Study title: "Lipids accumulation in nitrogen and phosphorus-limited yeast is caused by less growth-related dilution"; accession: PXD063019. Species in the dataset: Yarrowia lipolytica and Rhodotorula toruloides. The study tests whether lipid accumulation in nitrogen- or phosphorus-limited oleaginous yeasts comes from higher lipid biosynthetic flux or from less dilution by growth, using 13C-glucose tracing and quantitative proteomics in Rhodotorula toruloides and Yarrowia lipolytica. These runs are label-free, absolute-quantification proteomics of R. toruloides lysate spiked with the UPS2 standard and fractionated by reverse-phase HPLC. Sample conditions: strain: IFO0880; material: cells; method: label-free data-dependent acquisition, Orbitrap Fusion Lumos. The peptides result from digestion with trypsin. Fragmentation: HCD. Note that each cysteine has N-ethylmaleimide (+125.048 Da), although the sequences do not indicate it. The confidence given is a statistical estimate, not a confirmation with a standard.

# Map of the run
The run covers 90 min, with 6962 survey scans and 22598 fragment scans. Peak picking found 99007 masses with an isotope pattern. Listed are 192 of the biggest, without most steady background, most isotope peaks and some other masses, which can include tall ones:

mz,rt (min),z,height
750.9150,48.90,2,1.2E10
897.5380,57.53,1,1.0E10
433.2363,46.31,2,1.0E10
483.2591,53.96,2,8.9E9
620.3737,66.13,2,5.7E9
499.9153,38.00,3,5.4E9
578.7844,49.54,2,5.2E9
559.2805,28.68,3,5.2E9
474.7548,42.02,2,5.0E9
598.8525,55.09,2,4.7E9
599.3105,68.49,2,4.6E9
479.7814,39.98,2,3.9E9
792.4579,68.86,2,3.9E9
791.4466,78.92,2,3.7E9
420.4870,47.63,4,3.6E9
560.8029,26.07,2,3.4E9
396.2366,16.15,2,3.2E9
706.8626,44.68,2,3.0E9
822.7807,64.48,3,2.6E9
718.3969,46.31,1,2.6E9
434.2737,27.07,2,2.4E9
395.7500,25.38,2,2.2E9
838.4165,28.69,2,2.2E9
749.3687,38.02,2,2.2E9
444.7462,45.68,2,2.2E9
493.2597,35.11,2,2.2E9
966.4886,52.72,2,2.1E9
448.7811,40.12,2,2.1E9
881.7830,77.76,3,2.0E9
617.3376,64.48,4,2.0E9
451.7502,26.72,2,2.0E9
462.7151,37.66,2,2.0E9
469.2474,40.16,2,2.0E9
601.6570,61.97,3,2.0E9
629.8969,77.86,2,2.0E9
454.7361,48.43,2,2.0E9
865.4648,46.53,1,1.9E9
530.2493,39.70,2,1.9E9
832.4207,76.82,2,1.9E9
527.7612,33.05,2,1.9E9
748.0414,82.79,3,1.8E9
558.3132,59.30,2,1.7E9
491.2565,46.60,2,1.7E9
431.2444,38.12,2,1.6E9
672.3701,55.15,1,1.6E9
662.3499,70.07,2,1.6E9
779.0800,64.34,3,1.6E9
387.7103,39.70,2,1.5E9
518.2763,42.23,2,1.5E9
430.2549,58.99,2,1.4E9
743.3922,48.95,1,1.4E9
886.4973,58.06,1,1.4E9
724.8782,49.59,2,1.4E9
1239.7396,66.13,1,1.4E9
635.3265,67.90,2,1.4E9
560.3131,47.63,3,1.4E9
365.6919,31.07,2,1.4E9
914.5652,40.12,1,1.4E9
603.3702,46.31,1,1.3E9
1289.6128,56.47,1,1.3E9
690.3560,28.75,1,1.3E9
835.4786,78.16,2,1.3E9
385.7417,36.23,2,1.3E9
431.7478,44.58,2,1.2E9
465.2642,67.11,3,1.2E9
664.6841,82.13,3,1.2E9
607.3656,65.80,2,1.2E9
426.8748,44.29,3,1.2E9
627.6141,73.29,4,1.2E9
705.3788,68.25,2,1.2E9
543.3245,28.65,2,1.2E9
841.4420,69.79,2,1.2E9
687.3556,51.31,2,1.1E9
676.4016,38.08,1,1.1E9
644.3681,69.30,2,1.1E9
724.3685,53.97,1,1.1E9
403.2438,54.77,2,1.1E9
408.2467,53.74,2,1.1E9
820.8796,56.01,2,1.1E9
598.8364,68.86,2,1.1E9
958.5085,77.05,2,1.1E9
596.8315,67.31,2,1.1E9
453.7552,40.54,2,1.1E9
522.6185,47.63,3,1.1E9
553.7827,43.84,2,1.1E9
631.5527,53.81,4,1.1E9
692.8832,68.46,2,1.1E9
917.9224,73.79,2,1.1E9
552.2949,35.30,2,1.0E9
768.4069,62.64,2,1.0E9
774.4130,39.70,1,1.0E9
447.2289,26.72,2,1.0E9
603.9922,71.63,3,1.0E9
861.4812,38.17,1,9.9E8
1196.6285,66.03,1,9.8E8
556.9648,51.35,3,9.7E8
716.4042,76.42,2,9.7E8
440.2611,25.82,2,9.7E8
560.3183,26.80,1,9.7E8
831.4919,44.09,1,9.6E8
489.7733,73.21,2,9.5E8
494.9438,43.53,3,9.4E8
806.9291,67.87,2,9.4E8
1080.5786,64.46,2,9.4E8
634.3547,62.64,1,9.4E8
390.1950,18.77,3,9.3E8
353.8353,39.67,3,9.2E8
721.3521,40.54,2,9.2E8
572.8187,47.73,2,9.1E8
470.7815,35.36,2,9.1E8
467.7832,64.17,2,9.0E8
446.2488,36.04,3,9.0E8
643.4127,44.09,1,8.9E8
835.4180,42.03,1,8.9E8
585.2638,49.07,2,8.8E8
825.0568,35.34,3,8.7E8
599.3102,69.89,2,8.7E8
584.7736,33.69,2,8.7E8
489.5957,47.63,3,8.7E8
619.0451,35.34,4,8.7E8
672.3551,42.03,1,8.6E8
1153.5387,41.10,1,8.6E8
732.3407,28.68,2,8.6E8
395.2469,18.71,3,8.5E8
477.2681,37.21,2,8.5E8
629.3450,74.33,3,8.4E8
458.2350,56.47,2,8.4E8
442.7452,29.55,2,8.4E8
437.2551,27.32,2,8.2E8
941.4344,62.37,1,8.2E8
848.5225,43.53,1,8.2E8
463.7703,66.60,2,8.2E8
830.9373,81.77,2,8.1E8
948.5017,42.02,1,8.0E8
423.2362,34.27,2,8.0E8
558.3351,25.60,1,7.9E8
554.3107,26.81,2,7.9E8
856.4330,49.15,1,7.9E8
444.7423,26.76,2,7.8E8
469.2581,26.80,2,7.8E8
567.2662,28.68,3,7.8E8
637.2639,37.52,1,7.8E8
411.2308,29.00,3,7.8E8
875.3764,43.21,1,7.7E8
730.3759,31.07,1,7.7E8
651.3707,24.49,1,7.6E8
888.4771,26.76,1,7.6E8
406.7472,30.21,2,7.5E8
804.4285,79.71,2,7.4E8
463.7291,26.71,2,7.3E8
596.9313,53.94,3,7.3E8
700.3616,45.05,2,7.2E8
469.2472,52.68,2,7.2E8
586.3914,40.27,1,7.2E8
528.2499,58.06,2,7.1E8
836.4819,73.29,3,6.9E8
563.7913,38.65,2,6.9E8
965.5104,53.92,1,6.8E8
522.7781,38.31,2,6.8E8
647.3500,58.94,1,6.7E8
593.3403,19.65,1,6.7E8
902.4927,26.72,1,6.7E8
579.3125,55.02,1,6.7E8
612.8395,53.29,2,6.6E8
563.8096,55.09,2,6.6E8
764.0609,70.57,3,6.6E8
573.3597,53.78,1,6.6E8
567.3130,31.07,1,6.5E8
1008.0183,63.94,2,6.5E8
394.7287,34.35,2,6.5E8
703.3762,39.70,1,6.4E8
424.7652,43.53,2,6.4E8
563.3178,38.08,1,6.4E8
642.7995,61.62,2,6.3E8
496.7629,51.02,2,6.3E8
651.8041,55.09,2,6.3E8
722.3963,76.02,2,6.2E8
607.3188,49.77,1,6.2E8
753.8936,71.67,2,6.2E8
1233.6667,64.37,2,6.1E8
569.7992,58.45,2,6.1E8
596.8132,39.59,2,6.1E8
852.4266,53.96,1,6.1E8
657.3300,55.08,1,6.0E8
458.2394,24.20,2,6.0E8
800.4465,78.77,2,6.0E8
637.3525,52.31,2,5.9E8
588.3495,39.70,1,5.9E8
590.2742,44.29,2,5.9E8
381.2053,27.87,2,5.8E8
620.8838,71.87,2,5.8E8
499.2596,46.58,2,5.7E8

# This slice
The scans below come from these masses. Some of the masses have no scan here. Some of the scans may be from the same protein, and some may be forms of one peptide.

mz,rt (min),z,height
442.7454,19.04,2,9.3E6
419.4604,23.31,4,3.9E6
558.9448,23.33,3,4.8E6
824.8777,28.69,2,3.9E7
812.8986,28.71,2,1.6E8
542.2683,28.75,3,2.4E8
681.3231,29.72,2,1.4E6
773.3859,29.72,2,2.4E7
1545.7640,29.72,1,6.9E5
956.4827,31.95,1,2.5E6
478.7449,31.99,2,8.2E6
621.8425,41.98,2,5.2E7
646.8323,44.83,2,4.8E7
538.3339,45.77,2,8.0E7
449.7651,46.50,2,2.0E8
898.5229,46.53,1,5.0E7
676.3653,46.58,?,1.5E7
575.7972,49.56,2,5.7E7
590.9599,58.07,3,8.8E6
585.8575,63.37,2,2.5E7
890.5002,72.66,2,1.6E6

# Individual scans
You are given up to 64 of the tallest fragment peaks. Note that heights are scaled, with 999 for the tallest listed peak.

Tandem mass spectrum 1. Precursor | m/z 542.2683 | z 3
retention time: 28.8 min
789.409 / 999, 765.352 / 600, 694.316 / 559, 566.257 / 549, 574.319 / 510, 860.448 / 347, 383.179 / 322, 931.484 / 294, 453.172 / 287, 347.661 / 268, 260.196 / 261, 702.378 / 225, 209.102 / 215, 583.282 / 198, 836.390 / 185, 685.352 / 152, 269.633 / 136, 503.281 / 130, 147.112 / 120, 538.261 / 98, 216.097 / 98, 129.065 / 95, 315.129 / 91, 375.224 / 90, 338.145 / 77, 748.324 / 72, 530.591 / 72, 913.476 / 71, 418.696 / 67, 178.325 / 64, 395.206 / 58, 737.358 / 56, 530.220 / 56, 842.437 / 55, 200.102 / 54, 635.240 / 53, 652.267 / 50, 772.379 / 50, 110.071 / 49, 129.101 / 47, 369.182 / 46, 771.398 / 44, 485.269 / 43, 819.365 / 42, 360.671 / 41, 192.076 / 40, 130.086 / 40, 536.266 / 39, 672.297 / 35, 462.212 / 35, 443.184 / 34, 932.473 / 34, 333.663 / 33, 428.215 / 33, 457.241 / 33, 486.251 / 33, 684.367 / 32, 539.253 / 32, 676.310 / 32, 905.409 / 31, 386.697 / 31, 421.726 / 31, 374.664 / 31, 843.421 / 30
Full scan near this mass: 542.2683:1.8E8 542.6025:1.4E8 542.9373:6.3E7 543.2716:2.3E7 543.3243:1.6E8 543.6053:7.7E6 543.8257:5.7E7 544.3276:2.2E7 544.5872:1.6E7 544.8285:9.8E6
Peaks accounted for: 147.112 (y1), 260.196 (y2), 375.224 (y3), 503.281 (y4), 574.319 (y5), 702.378 (y6), 789.409 (y7), 395.206 (y7++), 860.448 (y8), 931.484 (y9), 209.102 (b2), 338.145 (b3), 453.172 (b4), 566.257 (b5), 694.316 (b6), 347.661 (b6++), 765.352 (b7), 383.179 (b7++), 836.390 (b8), 418.696 (b8++), 462.212 (b9++), 129.101 (y1-H2O), 130.086 (y1-NH3), 485.269 (y4-H2O), 486.251 (y4-NH3), 684.367 (y6-H2O), 685.352 (y6-NH3), 771.398 (y7-H2O), 772.379 (y7-NH3), 386.697 (y7-NH3++), 842.437 (y8-H2O), 843.421 (y8-NH3), 421.726 (y8-H2O++), 913.476 (y9-H2O), 457.241 (y9-H2O++), 676.310 (b6-H2O), 748.324 (b7-NH3), 374.664 (b7-NH3++), 819.365 (b8-NH3), 905.409 (b9-H2O), 538.261 (a5), 737.358 (a7), 536.266 (precursor-H2O+++), 200.102 (QA internal), 216.097 (SQ internal), 315.129 (AQD internal), 428.215 (DIQA internal), 110.071 (imm H)
Sequence: AHEDIQAASQAQDIK 0.99
Protein: Superoxide dismutase (AAT19DRAFT_15909, A0A2T0A5F0)

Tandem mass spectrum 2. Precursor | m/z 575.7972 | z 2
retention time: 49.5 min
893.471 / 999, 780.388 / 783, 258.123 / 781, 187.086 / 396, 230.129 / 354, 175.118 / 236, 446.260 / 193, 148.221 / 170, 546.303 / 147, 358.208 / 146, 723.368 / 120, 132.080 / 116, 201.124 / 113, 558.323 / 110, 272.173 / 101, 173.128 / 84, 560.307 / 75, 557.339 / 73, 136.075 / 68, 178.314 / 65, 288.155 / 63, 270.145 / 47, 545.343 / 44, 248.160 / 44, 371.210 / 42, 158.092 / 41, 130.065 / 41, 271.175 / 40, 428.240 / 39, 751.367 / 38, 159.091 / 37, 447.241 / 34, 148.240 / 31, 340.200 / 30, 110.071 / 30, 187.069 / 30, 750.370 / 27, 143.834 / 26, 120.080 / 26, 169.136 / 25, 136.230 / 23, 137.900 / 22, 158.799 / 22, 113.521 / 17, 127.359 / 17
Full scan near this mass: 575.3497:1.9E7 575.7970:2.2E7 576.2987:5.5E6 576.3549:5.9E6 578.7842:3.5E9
Peaks accounted for: 248.160 (y2), 446.260 (y4), 560.307 (y5), 723.368 (y6), 780.388 (y7), 893.471 (y8), 447.241 (y8++), 258.123 (b2), 371.210 (b3), 230.129 (a2), 136.075 (imm Y), 159.091 (imm W)
Sequence: AWLGYNPTTK 0.99
Protein: Superoxide dismutase (AAT19DRAFT_15909, A0A2T0A5F0)

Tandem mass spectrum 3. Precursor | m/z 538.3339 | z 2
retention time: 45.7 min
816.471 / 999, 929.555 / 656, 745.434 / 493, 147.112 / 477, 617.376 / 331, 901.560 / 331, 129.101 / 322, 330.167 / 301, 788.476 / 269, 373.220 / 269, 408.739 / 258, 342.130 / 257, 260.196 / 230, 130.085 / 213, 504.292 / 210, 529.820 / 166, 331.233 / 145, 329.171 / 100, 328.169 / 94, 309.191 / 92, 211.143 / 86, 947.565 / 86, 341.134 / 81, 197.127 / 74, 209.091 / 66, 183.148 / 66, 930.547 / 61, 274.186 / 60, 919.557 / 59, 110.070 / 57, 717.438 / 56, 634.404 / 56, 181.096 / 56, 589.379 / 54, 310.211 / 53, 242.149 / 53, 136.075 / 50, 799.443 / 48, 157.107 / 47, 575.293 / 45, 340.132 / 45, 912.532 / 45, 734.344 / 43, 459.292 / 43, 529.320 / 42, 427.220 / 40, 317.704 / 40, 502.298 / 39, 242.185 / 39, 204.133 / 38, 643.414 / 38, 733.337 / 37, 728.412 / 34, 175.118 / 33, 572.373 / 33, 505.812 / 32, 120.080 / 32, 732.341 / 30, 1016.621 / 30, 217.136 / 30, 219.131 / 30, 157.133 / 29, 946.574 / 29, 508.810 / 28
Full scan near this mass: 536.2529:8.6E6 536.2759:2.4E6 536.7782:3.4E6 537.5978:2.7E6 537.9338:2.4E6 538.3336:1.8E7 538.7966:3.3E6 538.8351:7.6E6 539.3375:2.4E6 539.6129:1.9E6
Peaks accounted for: 147.112 (y1), 260.196 (y2), 331.233 (y3), 459.292 (y4), 572.373 (y5), 643.414 (y6), 919.557 (y8), 504.292 (b4), 617.376 (b5), 309.191 (b5++), 745.434 (b6), 373.220 (b6++), 816.471 (b7), 408.739 (b7++), 929.555 (b8), 129.101 (y1-H2O), 130.085 (y1-NH3), 242.185 (y2-H2O), 728.412 (b6-NH3), 799.443 (b7-NH3), 912.532 (b8-NH3), 589.379 (a5), 717.438 (a6), 788.476 (a7), 901.560 (a8), 529.820 (precursor-NH3++), 242.149 (LQ internal), 136.075 (imm Y)
Sequence: RYLALQALK 0.99
Protein: Armadillo-type fold (FGENESH: predicted gene_6.8, A0A0K3CFC4)

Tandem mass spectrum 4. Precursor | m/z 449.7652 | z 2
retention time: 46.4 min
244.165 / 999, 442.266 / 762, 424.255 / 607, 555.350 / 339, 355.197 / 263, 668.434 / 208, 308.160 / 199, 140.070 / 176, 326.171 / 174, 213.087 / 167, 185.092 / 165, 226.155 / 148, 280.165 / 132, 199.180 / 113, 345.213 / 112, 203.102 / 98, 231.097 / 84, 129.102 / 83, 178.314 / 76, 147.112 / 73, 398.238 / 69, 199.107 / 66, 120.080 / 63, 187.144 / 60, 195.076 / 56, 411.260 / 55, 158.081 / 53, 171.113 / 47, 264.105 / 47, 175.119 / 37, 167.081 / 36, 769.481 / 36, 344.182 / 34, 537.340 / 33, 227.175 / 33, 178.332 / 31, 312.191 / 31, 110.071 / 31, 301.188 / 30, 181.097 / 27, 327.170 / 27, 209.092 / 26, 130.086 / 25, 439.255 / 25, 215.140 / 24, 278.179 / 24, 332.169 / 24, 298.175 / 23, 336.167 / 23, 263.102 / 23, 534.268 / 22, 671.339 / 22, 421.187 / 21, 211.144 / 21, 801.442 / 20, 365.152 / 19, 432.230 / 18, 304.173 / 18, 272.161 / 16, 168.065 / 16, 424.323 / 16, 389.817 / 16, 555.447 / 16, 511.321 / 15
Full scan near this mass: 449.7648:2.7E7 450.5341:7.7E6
Peaks accounted for: 147.112 (y1), 244.165 (y2), 345.213 (y3), 442.266 (y4), 555.350 (y5), 278.179 (y5++), 668.434 (y6), 769.481 (y7), 231.097 (b2), 344.182 (b3), 129.102 (y1-H2O), 130.086 (y1-NH3), 226.155 (y2-H2O), 424.255 (y4-H2O), 537.340 (y5-H2O), 213.087 (b2-H2O), 326.171 (b3-H2O), 439.255 (b4-H2O), 203.102 (a2), 171.113 (PT-CO internal), 181.097 (PT-H2O internal), 187.144 (TL-CO internal), 199.107 (PT internal), 199.180 (LL-CO internal), 211.144 (LP internal), 215.140 (TL internal), 227.175 (LL internal), 312.191 (LPT internal)
Sequence: ETLLPTPK 0.99
Protein: UTP--glucose-1-phosphate uridylyltransferase (FGENESH: predicted gene_17.195, A0A0K3CVX1)

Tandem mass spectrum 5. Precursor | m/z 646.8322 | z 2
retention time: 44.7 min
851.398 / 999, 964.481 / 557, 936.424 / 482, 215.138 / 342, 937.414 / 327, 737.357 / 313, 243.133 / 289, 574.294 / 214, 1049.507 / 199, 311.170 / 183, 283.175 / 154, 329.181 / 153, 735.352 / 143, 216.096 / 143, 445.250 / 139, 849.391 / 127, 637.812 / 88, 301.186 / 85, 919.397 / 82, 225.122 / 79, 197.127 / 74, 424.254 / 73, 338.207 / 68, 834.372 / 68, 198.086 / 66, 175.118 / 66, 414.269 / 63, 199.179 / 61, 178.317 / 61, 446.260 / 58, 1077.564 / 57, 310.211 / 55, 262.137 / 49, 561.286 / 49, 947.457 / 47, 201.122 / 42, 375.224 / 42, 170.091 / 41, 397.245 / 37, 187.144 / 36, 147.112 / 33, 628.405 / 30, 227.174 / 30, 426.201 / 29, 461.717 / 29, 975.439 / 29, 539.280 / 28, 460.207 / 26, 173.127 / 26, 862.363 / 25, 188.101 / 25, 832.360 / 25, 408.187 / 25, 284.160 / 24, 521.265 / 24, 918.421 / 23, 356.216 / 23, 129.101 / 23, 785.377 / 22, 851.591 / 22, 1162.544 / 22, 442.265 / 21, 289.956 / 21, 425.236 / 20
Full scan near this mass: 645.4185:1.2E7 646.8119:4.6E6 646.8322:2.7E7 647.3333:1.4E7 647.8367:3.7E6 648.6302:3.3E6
Peaks accounted for: 175.118 (y1), 445.250 (y4), 574.294 (y5), 737.357 (y6), 851.398 (y7), 426.201 (y7++), 964.481 (y8), 1077.564 (y9), 539.280 (y9++), 216.096 (b3), 329.181 (b4), 442.265 (b5), 834.372 (y7-NH3), 947.457 (y8-NH3), 198.086 (b3-H2O), 311.170 (b4-H2O), 424.254 (b5-H2O), 188.101 (a3), 301.186 (a4), 414.269 (a5), 187.144 (TL-CO internal), 197.127 (TL-H2O internal), 199.179 (LI-CO internal), 215.138 (TL internal), 227.174 (LI internal)
Sequence: GGTLINYEGNVR 0.99
Protein: UTP--glucose-1-phosphate uridylyltransferase (FGENESH: predicted gene_17.195, A0A0K3CVX1)

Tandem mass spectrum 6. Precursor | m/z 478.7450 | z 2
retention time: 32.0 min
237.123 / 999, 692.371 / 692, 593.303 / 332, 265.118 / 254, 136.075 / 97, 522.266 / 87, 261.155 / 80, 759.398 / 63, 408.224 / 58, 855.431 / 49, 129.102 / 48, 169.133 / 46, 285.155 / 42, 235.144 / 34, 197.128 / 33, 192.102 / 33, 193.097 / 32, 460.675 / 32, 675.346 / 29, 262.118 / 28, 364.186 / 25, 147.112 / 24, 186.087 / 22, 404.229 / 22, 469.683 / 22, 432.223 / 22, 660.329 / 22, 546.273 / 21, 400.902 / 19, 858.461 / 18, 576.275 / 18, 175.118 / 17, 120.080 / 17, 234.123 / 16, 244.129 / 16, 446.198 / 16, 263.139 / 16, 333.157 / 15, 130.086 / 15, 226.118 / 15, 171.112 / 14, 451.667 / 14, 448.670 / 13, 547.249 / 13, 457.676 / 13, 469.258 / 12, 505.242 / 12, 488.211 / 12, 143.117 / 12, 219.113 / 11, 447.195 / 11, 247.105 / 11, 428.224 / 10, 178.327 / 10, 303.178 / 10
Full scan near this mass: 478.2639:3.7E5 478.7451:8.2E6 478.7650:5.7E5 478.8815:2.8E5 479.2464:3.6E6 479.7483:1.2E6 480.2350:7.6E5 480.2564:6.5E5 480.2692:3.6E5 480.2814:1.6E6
Peaks accounted for: 147.112 (y1), 261.155 (y2), 408.224 (y3), 522.266 (y4), 593.303 (y5), 692.371 (y6), 855.431 (y7), 428.224 (y7++), 265.118 (b2), 364.186 (b3), 129.102 (y1-H2O), 130.086 (y1-NH3), 244.129 (y2-NH3), 505.242 (y4-NH3), 576.275 (y5-NH3), 675.346 (y6-NH3), 247.105 (b2-H2O), 237.123 (a2), 143.117 (VA-CO internal), 171.112 (VA internal), 186.087 (AN internal), 234.123 (NF-CO internal), 235.144 (YV-CO internal), 262.118 (NF internal), 263.139 (YV internal), 285.155 (VAN internal), 333.157 (ANF internal), 432.223 (VANF internal), 447.195 (ANFN internal), 120.080 (imm F), 136.075 (imm Y)
Sequence: TYVANFNK 0.99
Protein: Superoxide dismutase (AAT19DRAFT_15909, A0A2T0A5F0)

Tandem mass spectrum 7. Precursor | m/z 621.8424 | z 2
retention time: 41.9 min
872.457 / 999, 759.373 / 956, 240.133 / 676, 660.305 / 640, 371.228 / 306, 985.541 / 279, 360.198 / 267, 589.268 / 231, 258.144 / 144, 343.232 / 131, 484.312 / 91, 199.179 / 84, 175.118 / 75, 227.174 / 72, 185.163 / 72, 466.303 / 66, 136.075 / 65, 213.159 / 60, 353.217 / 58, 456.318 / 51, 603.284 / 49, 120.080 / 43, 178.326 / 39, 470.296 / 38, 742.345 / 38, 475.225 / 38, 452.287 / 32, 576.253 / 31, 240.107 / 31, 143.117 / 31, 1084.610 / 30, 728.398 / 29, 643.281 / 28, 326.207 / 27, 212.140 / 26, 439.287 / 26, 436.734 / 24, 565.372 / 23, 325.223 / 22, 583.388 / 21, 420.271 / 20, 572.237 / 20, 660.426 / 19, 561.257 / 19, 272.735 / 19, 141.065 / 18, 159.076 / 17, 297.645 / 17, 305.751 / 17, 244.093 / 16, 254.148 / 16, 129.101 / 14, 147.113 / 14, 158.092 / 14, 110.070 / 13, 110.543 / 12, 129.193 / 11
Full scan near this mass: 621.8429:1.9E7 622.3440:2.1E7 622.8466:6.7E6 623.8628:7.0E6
Peaks accounted for: 175.118 (y1), 360.198 (y3), 475.225 (y4), 589.268 (y5), 660.305 (y6), 759.373 (y7), 872.457 (y8), 436.734 (y8++), 985.541 (y9), 1084.610 (y10), 159.076 (b2), 258.144 (b3), 371.228 (b4), 484.312 (b5), 158.092 (y1-NH3), 572.237 (y5-NH3), 643.281 (y6-NH3), 742.345 (y7-NH3), 141.065 (b2-H2O), 240.133 (b3-H2O), 353.217 (b4-H2O), 466.303 (b5-H2O), 565.372 (b6-H2O), 343.232 (a4), 456.318 (a5), 185.163 (VI-CO internal), 199.179 (II-CO internal), 213.159 (VI internal), 227.174 (II internal)
Sequence: GTVIIVANDGQR 0.99
Protein: UTP--glucose-1-phosphate uridylyltransferase (FGENESH: predicted gene_17.195, A0A0K3CVX1)

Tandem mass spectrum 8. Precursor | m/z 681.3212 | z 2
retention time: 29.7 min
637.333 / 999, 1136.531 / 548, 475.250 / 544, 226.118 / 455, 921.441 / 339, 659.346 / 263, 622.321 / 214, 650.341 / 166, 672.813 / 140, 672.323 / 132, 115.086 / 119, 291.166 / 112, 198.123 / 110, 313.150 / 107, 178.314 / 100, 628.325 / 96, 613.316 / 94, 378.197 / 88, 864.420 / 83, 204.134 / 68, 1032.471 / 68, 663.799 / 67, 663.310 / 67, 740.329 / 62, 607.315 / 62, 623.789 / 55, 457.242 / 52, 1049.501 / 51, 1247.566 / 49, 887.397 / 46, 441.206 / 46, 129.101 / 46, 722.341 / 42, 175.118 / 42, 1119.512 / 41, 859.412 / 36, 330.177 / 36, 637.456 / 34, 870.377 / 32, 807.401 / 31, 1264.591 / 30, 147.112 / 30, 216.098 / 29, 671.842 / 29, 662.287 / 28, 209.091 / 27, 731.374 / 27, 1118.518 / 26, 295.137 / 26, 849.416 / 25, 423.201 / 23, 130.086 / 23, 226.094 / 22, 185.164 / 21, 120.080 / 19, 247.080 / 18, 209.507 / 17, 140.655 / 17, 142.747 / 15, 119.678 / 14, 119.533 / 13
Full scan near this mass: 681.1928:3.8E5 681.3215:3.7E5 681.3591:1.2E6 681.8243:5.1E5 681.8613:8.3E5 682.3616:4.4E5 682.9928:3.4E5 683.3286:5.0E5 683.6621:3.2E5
Peaks accounted for: 147.112 (y1), 204.134 (y2), 291.166 (y3), 378.197 (y4), 475.250 (y5), 622.321 (y6), 807.401 (y8), 864.420 (y9), 921.441 (y10), 1049.501 (y11), 1136.531 (y12), 1264.591 (y13), 226.118 (b2), 313.150 (b3), 441.206 (b4), 740.329 (b8), 887.397 (b9), 129.101 (y1-H2O), 130.086 (y1-NH3), 457.242 (y5-H2O), 1032.471 (y11-NH3), 1118.518 (y12-H2O), 1119.512 (y12-NH3), 1247.566 (y13-NH3), 623.789 (y13-H2O++), 209.091 (b2-NH3), 295.137 (b3-H2O), 423.201 (b4-H2O), 870.377 (b9-NH3), 198.123 (a2), 672.323 (precursor-H2O++), 672.813 (precursor-NH3++), 216.098 (QS internal), 120.080 (imm F)
Sequence: PQSQGGGQFPSSGK 0.90
Protein: Superoxide dismutase (AAT19DRAFT_15909, A0A2T0A5F0)

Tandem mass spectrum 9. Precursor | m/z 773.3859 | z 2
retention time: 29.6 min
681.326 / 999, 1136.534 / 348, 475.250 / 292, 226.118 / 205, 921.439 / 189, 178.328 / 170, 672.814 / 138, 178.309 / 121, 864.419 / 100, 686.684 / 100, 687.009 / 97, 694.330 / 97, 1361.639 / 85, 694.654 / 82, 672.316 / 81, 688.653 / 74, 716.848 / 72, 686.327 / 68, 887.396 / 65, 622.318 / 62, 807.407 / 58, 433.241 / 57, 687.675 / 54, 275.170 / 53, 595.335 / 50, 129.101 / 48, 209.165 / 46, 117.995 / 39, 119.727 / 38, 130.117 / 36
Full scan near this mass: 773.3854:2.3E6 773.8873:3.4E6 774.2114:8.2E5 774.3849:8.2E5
Compared with scan 8, this peptide measures about 184.13 Da heavier. The two peak together, so the shorter may have broken off the longer in the ion source. Shared peaks include scan 8's y5, y6, y8, y9, y10 and y12.
Peaks accounted for: 475.250 (y5), 622.318 (y6), 807.407 (y8), 864.419 (y9), 921.439 (y10), 1136.534 (y12), 1361.639 (y14), 681.326 (y14++), 716.848 (y15++), 129.101 (y1-H2O), 672.316 (y14-H2O++), 672.814 (y14-NH3++), 226.118 (PQ internal)
Sequence: LAPQSQGGGQFPSSGK 0.99
Protein: Superoxide dismutase (AAT19DRAFT_15909, A0A2T0A5F0)

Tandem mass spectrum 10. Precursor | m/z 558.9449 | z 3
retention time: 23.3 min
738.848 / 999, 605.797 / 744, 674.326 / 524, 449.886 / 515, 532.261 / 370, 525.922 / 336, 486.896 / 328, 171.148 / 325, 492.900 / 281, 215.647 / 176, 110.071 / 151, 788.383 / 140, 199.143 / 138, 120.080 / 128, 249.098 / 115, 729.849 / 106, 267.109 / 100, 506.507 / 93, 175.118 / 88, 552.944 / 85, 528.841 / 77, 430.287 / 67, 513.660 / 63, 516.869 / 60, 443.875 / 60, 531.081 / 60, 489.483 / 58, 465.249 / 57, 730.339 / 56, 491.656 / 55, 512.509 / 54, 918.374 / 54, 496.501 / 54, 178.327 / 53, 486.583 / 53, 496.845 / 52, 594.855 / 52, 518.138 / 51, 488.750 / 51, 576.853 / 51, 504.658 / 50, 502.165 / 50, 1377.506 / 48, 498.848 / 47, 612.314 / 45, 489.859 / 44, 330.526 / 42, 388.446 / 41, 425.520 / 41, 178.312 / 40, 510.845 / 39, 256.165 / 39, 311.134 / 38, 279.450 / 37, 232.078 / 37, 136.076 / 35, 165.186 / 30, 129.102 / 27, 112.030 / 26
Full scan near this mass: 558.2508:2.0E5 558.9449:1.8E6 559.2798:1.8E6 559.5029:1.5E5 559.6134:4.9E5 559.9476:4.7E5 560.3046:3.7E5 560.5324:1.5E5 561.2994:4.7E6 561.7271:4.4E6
Peaks accounted for: 175.118 (y1), 430.287 (y3), 215.647 (y3++), 488.750 (y8++), 532.261 (y9++), 605.797 (y10++), 674.326 (y11++), 449.886 (y11+++), 738.848 (y12++), 492.900 (y12+++), 788.383 (y13++), 525.922 (y13+++), 199.143 (b2), 465.249 (b4), 612.314 (b5), 729.849 (y12-H2O++), 730.339 (y12-NH3++), 171.148 (a2), 552.944 (precursor-H2O+++), 249.098 (EH-H2O internal), 267.109 (EH internal), 110.071 (imm H), 120.080 (imm F)
Sequence: VVEHFSSQSEDVRR 0.99
Protein: Armadillo-type fold (FGENESH: predicted gene_6.8, A0A0K3CFC4)

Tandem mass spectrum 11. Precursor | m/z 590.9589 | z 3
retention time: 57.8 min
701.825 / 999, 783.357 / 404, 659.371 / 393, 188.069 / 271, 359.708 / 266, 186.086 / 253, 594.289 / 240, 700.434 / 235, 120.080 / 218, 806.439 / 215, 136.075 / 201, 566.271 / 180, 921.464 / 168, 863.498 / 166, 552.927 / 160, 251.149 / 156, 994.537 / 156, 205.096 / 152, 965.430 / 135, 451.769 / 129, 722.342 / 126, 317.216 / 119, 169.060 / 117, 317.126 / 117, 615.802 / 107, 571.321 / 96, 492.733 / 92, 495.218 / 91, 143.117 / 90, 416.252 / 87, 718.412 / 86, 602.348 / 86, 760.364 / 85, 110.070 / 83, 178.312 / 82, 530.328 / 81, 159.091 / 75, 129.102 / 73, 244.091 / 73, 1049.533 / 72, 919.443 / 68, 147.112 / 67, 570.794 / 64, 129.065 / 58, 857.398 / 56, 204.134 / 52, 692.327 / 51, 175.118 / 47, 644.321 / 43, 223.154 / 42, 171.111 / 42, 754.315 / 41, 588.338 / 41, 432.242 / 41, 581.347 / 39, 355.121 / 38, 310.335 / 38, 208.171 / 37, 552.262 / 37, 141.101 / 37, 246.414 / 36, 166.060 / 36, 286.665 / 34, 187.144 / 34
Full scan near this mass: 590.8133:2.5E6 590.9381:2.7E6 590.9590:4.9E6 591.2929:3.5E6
Peaks accounted for: 147.112 (y1), 317.216 (y3), 432.242 (y4), 602.348 (y6), 659.371 (y7), 806.439 (y8), 921.464 (y9), 1049.533 (y10), 251.149 (b2), 495.218 (b4), 594.289 (b5), 722.342 (b6), 965.430 (b8), 129.102 (y1-H2O), 223.154 (a2), 110.070 (imm H), 120.080 (imm F)
Sequence: LHDQ[Deamidated]VQQDFGGLDGLK 0.98
Protein: Superoxide dismutase (AAT19DRAFT_15909, A0A2T0A5F0)

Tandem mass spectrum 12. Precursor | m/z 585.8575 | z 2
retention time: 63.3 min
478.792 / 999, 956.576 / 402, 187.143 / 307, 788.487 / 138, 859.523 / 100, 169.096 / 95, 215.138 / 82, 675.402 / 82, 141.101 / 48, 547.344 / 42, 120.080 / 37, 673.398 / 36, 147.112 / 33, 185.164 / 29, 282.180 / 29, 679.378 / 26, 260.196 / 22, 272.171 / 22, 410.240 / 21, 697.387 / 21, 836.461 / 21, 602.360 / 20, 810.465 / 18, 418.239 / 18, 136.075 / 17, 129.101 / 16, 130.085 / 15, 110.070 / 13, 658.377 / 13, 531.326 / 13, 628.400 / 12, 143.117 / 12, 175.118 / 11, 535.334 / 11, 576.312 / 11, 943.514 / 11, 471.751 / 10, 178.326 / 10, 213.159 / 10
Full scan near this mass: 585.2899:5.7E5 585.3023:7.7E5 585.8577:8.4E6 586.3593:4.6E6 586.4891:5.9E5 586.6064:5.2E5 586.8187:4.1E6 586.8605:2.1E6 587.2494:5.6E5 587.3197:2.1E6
Peaks accounted for: 147.112 (y1), 260.196 (y2), 547.344 (y5), 675.402 (y6), 788.487 (y7), 859.523 (y8), 956.576 (y9), 478.792 (y9++), 535.334 (y10++), 215.138 (b2), 129.101 (y1-H2O), 130.085 (y1-NH3), 658.377 (y6-NH3), 187.143 (a2), 141.101 (PA-CO internal), 169.096 (PA internal), 282.180 (LPA internal), 410.240 (PAIQ internal)
Sequence: TLPAIQSSILK 0.99
Protein: Armadillo-type fold (FGENESH: predicted gene_6.8, A0A0K3CFC4)

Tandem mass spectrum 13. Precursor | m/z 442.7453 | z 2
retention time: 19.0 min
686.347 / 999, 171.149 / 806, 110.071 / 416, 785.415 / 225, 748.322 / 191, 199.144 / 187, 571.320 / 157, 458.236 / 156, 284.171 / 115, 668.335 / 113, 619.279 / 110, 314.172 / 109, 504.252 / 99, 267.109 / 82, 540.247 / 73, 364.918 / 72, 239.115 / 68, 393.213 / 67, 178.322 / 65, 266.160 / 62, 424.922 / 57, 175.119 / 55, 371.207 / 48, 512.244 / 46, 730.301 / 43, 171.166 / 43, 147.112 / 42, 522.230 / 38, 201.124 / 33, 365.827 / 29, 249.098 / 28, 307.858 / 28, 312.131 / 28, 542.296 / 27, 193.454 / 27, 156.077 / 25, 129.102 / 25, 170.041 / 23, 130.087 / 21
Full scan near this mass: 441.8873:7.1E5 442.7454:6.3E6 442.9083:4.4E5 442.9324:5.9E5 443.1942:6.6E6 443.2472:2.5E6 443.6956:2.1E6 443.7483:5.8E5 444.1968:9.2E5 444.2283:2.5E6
Peaks accounted for: 147.112 (y1), 284.171 (y2), 371.207 (y3), 458.236 (y4), 571.320 (y5), 686.347 (y6), 785.415 (y7), 393.213 (y7++), 199.144 (b2), 314.172 (b3), 129.102 (y1-H2O), 130.087 (y1-NH3), 266.160 (y2-H2O), 668.335 (y6-H2O), 171.149 (a2), 201.124 (LS internal), 312.131 (SSH internal), 110.071 (imm H)
Sequence: VVDLSSHK 0.99
Protein: Armadillo-type fold (FGENESH: predicted gene_6.8, A0A0K3CFC4)

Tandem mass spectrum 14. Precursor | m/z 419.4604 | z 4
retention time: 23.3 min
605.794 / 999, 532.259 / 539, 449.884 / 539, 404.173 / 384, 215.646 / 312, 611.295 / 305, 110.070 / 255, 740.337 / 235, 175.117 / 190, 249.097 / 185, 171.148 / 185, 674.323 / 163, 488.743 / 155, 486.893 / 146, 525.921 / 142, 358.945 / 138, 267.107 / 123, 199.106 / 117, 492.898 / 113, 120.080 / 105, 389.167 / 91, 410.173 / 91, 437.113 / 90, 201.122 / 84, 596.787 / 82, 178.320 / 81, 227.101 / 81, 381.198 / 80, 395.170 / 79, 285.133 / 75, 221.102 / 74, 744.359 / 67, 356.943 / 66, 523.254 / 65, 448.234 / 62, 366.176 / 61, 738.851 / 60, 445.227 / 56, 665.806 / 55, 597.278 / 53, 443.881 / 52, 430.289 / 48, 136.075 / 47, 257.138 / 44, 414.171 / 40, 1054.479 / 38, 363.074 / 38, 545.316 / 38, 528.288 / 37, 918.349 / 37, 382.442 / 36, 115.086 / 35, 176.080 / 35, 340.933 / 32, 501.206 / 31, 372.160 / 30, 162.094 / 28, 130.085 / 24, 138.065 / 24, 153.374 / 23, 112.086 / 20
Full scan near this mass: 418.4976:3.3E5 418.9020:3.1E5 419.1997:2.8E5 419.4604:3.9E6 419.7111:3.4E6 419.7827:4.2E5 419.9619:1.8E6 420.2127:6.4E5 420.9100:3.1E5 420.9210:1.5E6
The same neutral mass as scan 10, at another charge and at about the same time. The peaks in common include scan 10's y8++, y9++, y10++, y11++, y11+++, y12++, y12+++ and y13+++.
Peaks accounted for: 175.117 (y1), 430.289 (y3), 215.646 (y3++), 545.316 (y4), 381.198 (y6++), 445.227 (y7++), 488.743 (y8++), 532.259 (y9++), 605.794 (y10++), 674.323 (y11++), 449.884 (y11+++), 738.851 (y12++), 492.898 (y12+++), 525.921 (y13+++), 528.288 (y4-NH3), 744.359 (y6-NH3), 523.254 (y9-H2O++), 596.787 (y10-H2O++), 597.278 (y10-NH3++), 665.806 (y11-NH3++), 171.148 (a2), 249.097 (EH-H2O internal), 257.138 (HF-CO internal), 267.107 (EH internal), 285.133 (HF internal), 366.176 (VEH internal), 501.206 (EHFS internal), 110.070 (imm H), 112.086 (imm R-NH3), 120.080 (imm F)
Sequence: VVEHFSSQSEDVRR 0.99
Protein: Armadillo-type fold (FGENESH: predicted gene_6.8, A0A0K3CFC4)

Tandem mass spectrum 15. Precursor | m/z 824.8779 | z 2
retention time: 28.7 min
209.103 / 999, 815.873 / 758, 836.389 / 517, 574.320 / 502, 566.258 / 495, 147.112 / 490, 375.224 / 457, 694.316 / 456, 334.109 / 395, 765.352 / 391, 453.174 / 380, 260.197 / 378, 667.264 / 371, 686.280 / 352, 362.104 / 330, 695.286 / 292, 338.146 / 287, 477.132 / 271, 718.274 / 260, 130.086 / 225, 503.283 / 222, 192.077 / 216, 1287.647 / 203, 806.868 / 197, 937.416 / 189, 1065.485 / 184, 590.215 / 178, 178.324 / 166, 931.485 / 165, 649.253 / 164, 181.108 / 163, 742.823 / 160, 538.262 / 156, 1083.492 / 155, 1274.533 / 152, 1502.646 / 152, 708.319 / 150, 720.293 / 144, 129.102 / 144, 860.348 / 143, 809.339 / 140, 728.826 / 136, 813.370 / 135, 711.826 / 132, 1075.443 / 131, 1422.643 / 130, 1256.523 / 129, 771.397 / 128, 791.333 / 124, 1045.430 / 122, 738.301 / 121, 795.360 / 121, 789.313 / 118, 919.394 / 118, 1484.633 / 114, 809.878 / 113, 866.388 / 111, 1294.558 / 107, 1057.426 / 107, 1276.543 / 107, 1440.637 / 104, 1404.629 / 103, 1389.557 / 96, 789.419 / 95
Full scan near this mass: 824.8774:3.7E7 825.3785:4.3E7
Relative to scan 1, this peptide measures about 23.96 Da heavier. Shared peaks include scan 1's b2, y1, y2, y3, y4, y5 and y9. Moved by the same mass: scan 1's b3 to 362.104, b4 to 477.132, b5 to 590.215, b6 to 718.274, b7 to 789.313.
Peaks accounted for: 147.112 (y1), 260.197 (y2), 375.224 (y3), 503.283 (y4), 574.320 (y5), 931.485 (y9), 1287.647 (y12), 209.103 (b2), 362.104 (b3), 477.132 (b4), 590.215 (b5), 718.274 (b6), 789.313 (b7), 860.348 (b8), 1075.443 (b10), 1274.533 (b12), 1389.557 (b13), 695.286 (b13++), 1502.646 (b14), 129.102 (y1-H2O), 130.086 (y1-NH3), 771.397 (y7-H2O), 1422.643 (y13-H2O), 711.826 (y13-H2O++), 1057.426 (b10-H2O), 1256.523 (b12-H2O), 686.280 (b13-H2O++), 1484.633 (b14-H2O), 742.823 (b14-H2O++), 181.108 (a2), 334.109 (a3), 815.873 (precursor-H2O++)
Sequence: AHEDIQAASQAQDIK, carrying an aluminium ion in place of three protons (+23.958 Da) at an undetermined site 0.90
Protein: Superoxide dismutase (AAT19DRAFT_15909, A0A2T0A5F0)

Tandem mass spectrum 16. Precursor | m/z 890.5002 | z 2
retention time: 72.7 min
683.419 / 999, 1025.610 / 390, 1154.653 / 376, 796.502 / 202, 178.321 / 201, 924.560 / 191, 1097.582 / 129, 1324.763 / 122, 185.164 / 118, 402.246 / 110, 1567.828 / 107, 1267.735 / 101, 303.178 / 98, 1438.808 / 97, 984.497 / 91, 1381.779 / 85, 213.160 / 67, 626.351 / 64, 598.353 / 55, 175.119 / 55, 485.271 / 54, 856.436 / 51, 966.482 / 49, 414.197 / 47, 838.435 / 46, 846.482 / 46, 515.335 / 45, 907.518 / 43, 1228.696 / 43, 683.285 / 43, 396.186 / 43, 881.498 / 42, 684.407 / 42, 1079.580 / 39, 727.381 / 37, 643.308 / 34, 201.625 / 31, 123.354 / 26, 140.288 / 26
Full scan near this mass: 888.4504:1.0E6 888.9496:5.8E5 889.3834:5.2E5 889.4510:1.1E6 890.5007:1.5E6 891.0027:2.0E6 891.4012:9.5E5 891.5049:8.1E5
Peaks accounted for: 175.119 (y1), 303.178 (y2), 402.246 (y3), 515.335 (y4), 683.419 (y6), 796.502 (y7), 924.560 (y8), 1025.610 (y9), 1154.653 (y10), 1267.735 (y11), 1324.763 (y12), 1381.779 (y13), 1438.808 (y14), 1567.828 (y15), 213.160 (b2), 626.351 (b7), 856.436 (b9), 984.497 (b10), 1097.582 (b11), 838.435 (b9-H2O), 966.482 (b10-H2O), 1079.580 (b11-H2O), 185.164 (a2), 598.353 (a7), 881.498 (precursor-H2O++)
Sequence: VLEGGGLETQIPALVQR 0.99
Protein: Armadillo-type fold (FGENESH: predicted gene_6.8, A0A0K3CFC4)

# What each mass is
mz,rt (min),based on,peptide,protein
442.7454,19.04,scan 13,VVDLSSHK,Armadillo-type fold (A0A0K3CFC4)
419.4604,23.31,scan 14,VVEHFSSQSEDVRR,Armadillo-type fold (A0A0K3CFC4)
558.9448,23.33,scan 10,VVEHFSSQSEDVRR,Armadillo-type fold (A0A0K3CFC4)
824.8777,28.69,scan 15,AHEDIQAASQAQDIK with an aluminium ion in place of three protons (+23.958 Da) (unlocalised),Superoxide dismutase (A0A2T0A5F0)
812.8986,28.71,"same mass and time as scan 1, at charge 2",AHEDIQAASQAQDIK,Superoxide dismutase (A0A2T0A5F0)
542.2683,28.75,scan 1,AHEDIQAASQAQDIK,Superoxide dismutase (A0A2T0A5F0)
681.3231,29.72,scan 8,PQSQGGGQFPSSGK,Superoxide dismutase (A0A2T0A5F0)
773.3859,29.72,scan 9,LAPQSQGGGQFPSSGK,Superoxide dismutase (A0A2T0A5F0)
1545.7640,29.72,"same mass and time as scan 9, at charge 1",LAPQSQGGGQFPSSGK,Superoxide dismutase (A0A2T0A5F0)
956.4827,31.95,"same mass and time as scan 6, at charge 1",TYVANFNK,Superoxide dismutase (A0A2T0A5F0)
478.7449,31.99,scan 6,TYVANFNK,Superoxide dismutase (A0A2T0A5F0)
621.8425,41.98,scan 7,GTVIIVANDGQR,UTP--glucose-1-phosphate uridylyltransferase (A0A0K3CVX1)
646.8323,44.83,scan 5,GGTLINYEGNVR,UTP--glucose-1-phosphate uridylyltransferase (A0A0K3CVX1)
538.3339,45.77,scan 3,RYLALQALK,Armadillo-type fold (A0A0K3CFC4)
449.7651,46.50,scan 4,ETLLPTPK,UTP--glucose-1-phosphate uridylyltransferase (A0A0K3CVX1)
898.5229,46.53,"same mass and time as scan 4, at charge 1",ETLLPTPK,UTP--glucose-1-phosphate uridylyltransferase (A0A0K3CVX1)
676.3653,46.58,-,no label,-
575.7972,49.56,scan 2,AWLGYNPTTK,Superoxide dismutase (A0A2T0A5F0)
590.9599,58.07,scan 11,LHDQ[Deamidated]VQQDFGGLDGLK,Superoxide dismutase (A0A2T0A5F0)
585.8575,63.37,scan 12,TLPAIQSSILK,Armadillo-type fold (A0A0K3CFC4)
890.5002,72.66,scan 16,VLEGGGLETQIPALVQR,Armadillo-type fold (A0A0K3CFC4)

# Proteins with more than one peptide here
- Scans 1, 2, 6, 8, 9, 11 and 15: 6 peptides of Superoxide dismutase (AAT19DRAFT_15909, A0A2T0A5F0). These scans cover residues 48-70, 96-127 and 143-152 of its 212 residues.
- Scans 3, 10, 12, 13, 14 and 16: 5 peptides of Armadillo-type fold (FGENESH: predicted gene_6.8, A0A0K3CFC4). These scans cover residues 169-179, 498-514, 911-918, 924-937 and 969-977 of its 1290 residues.
- Scans 4, 5 and 7: 3 peptides of UTP--glucose-1-phosphate uridylyltransferase (FGENESH: predicted gene_17.195, A0A0K3CVX1). These scans cover residues 194-201, 280-291 and 462-473 of its 1046 residues.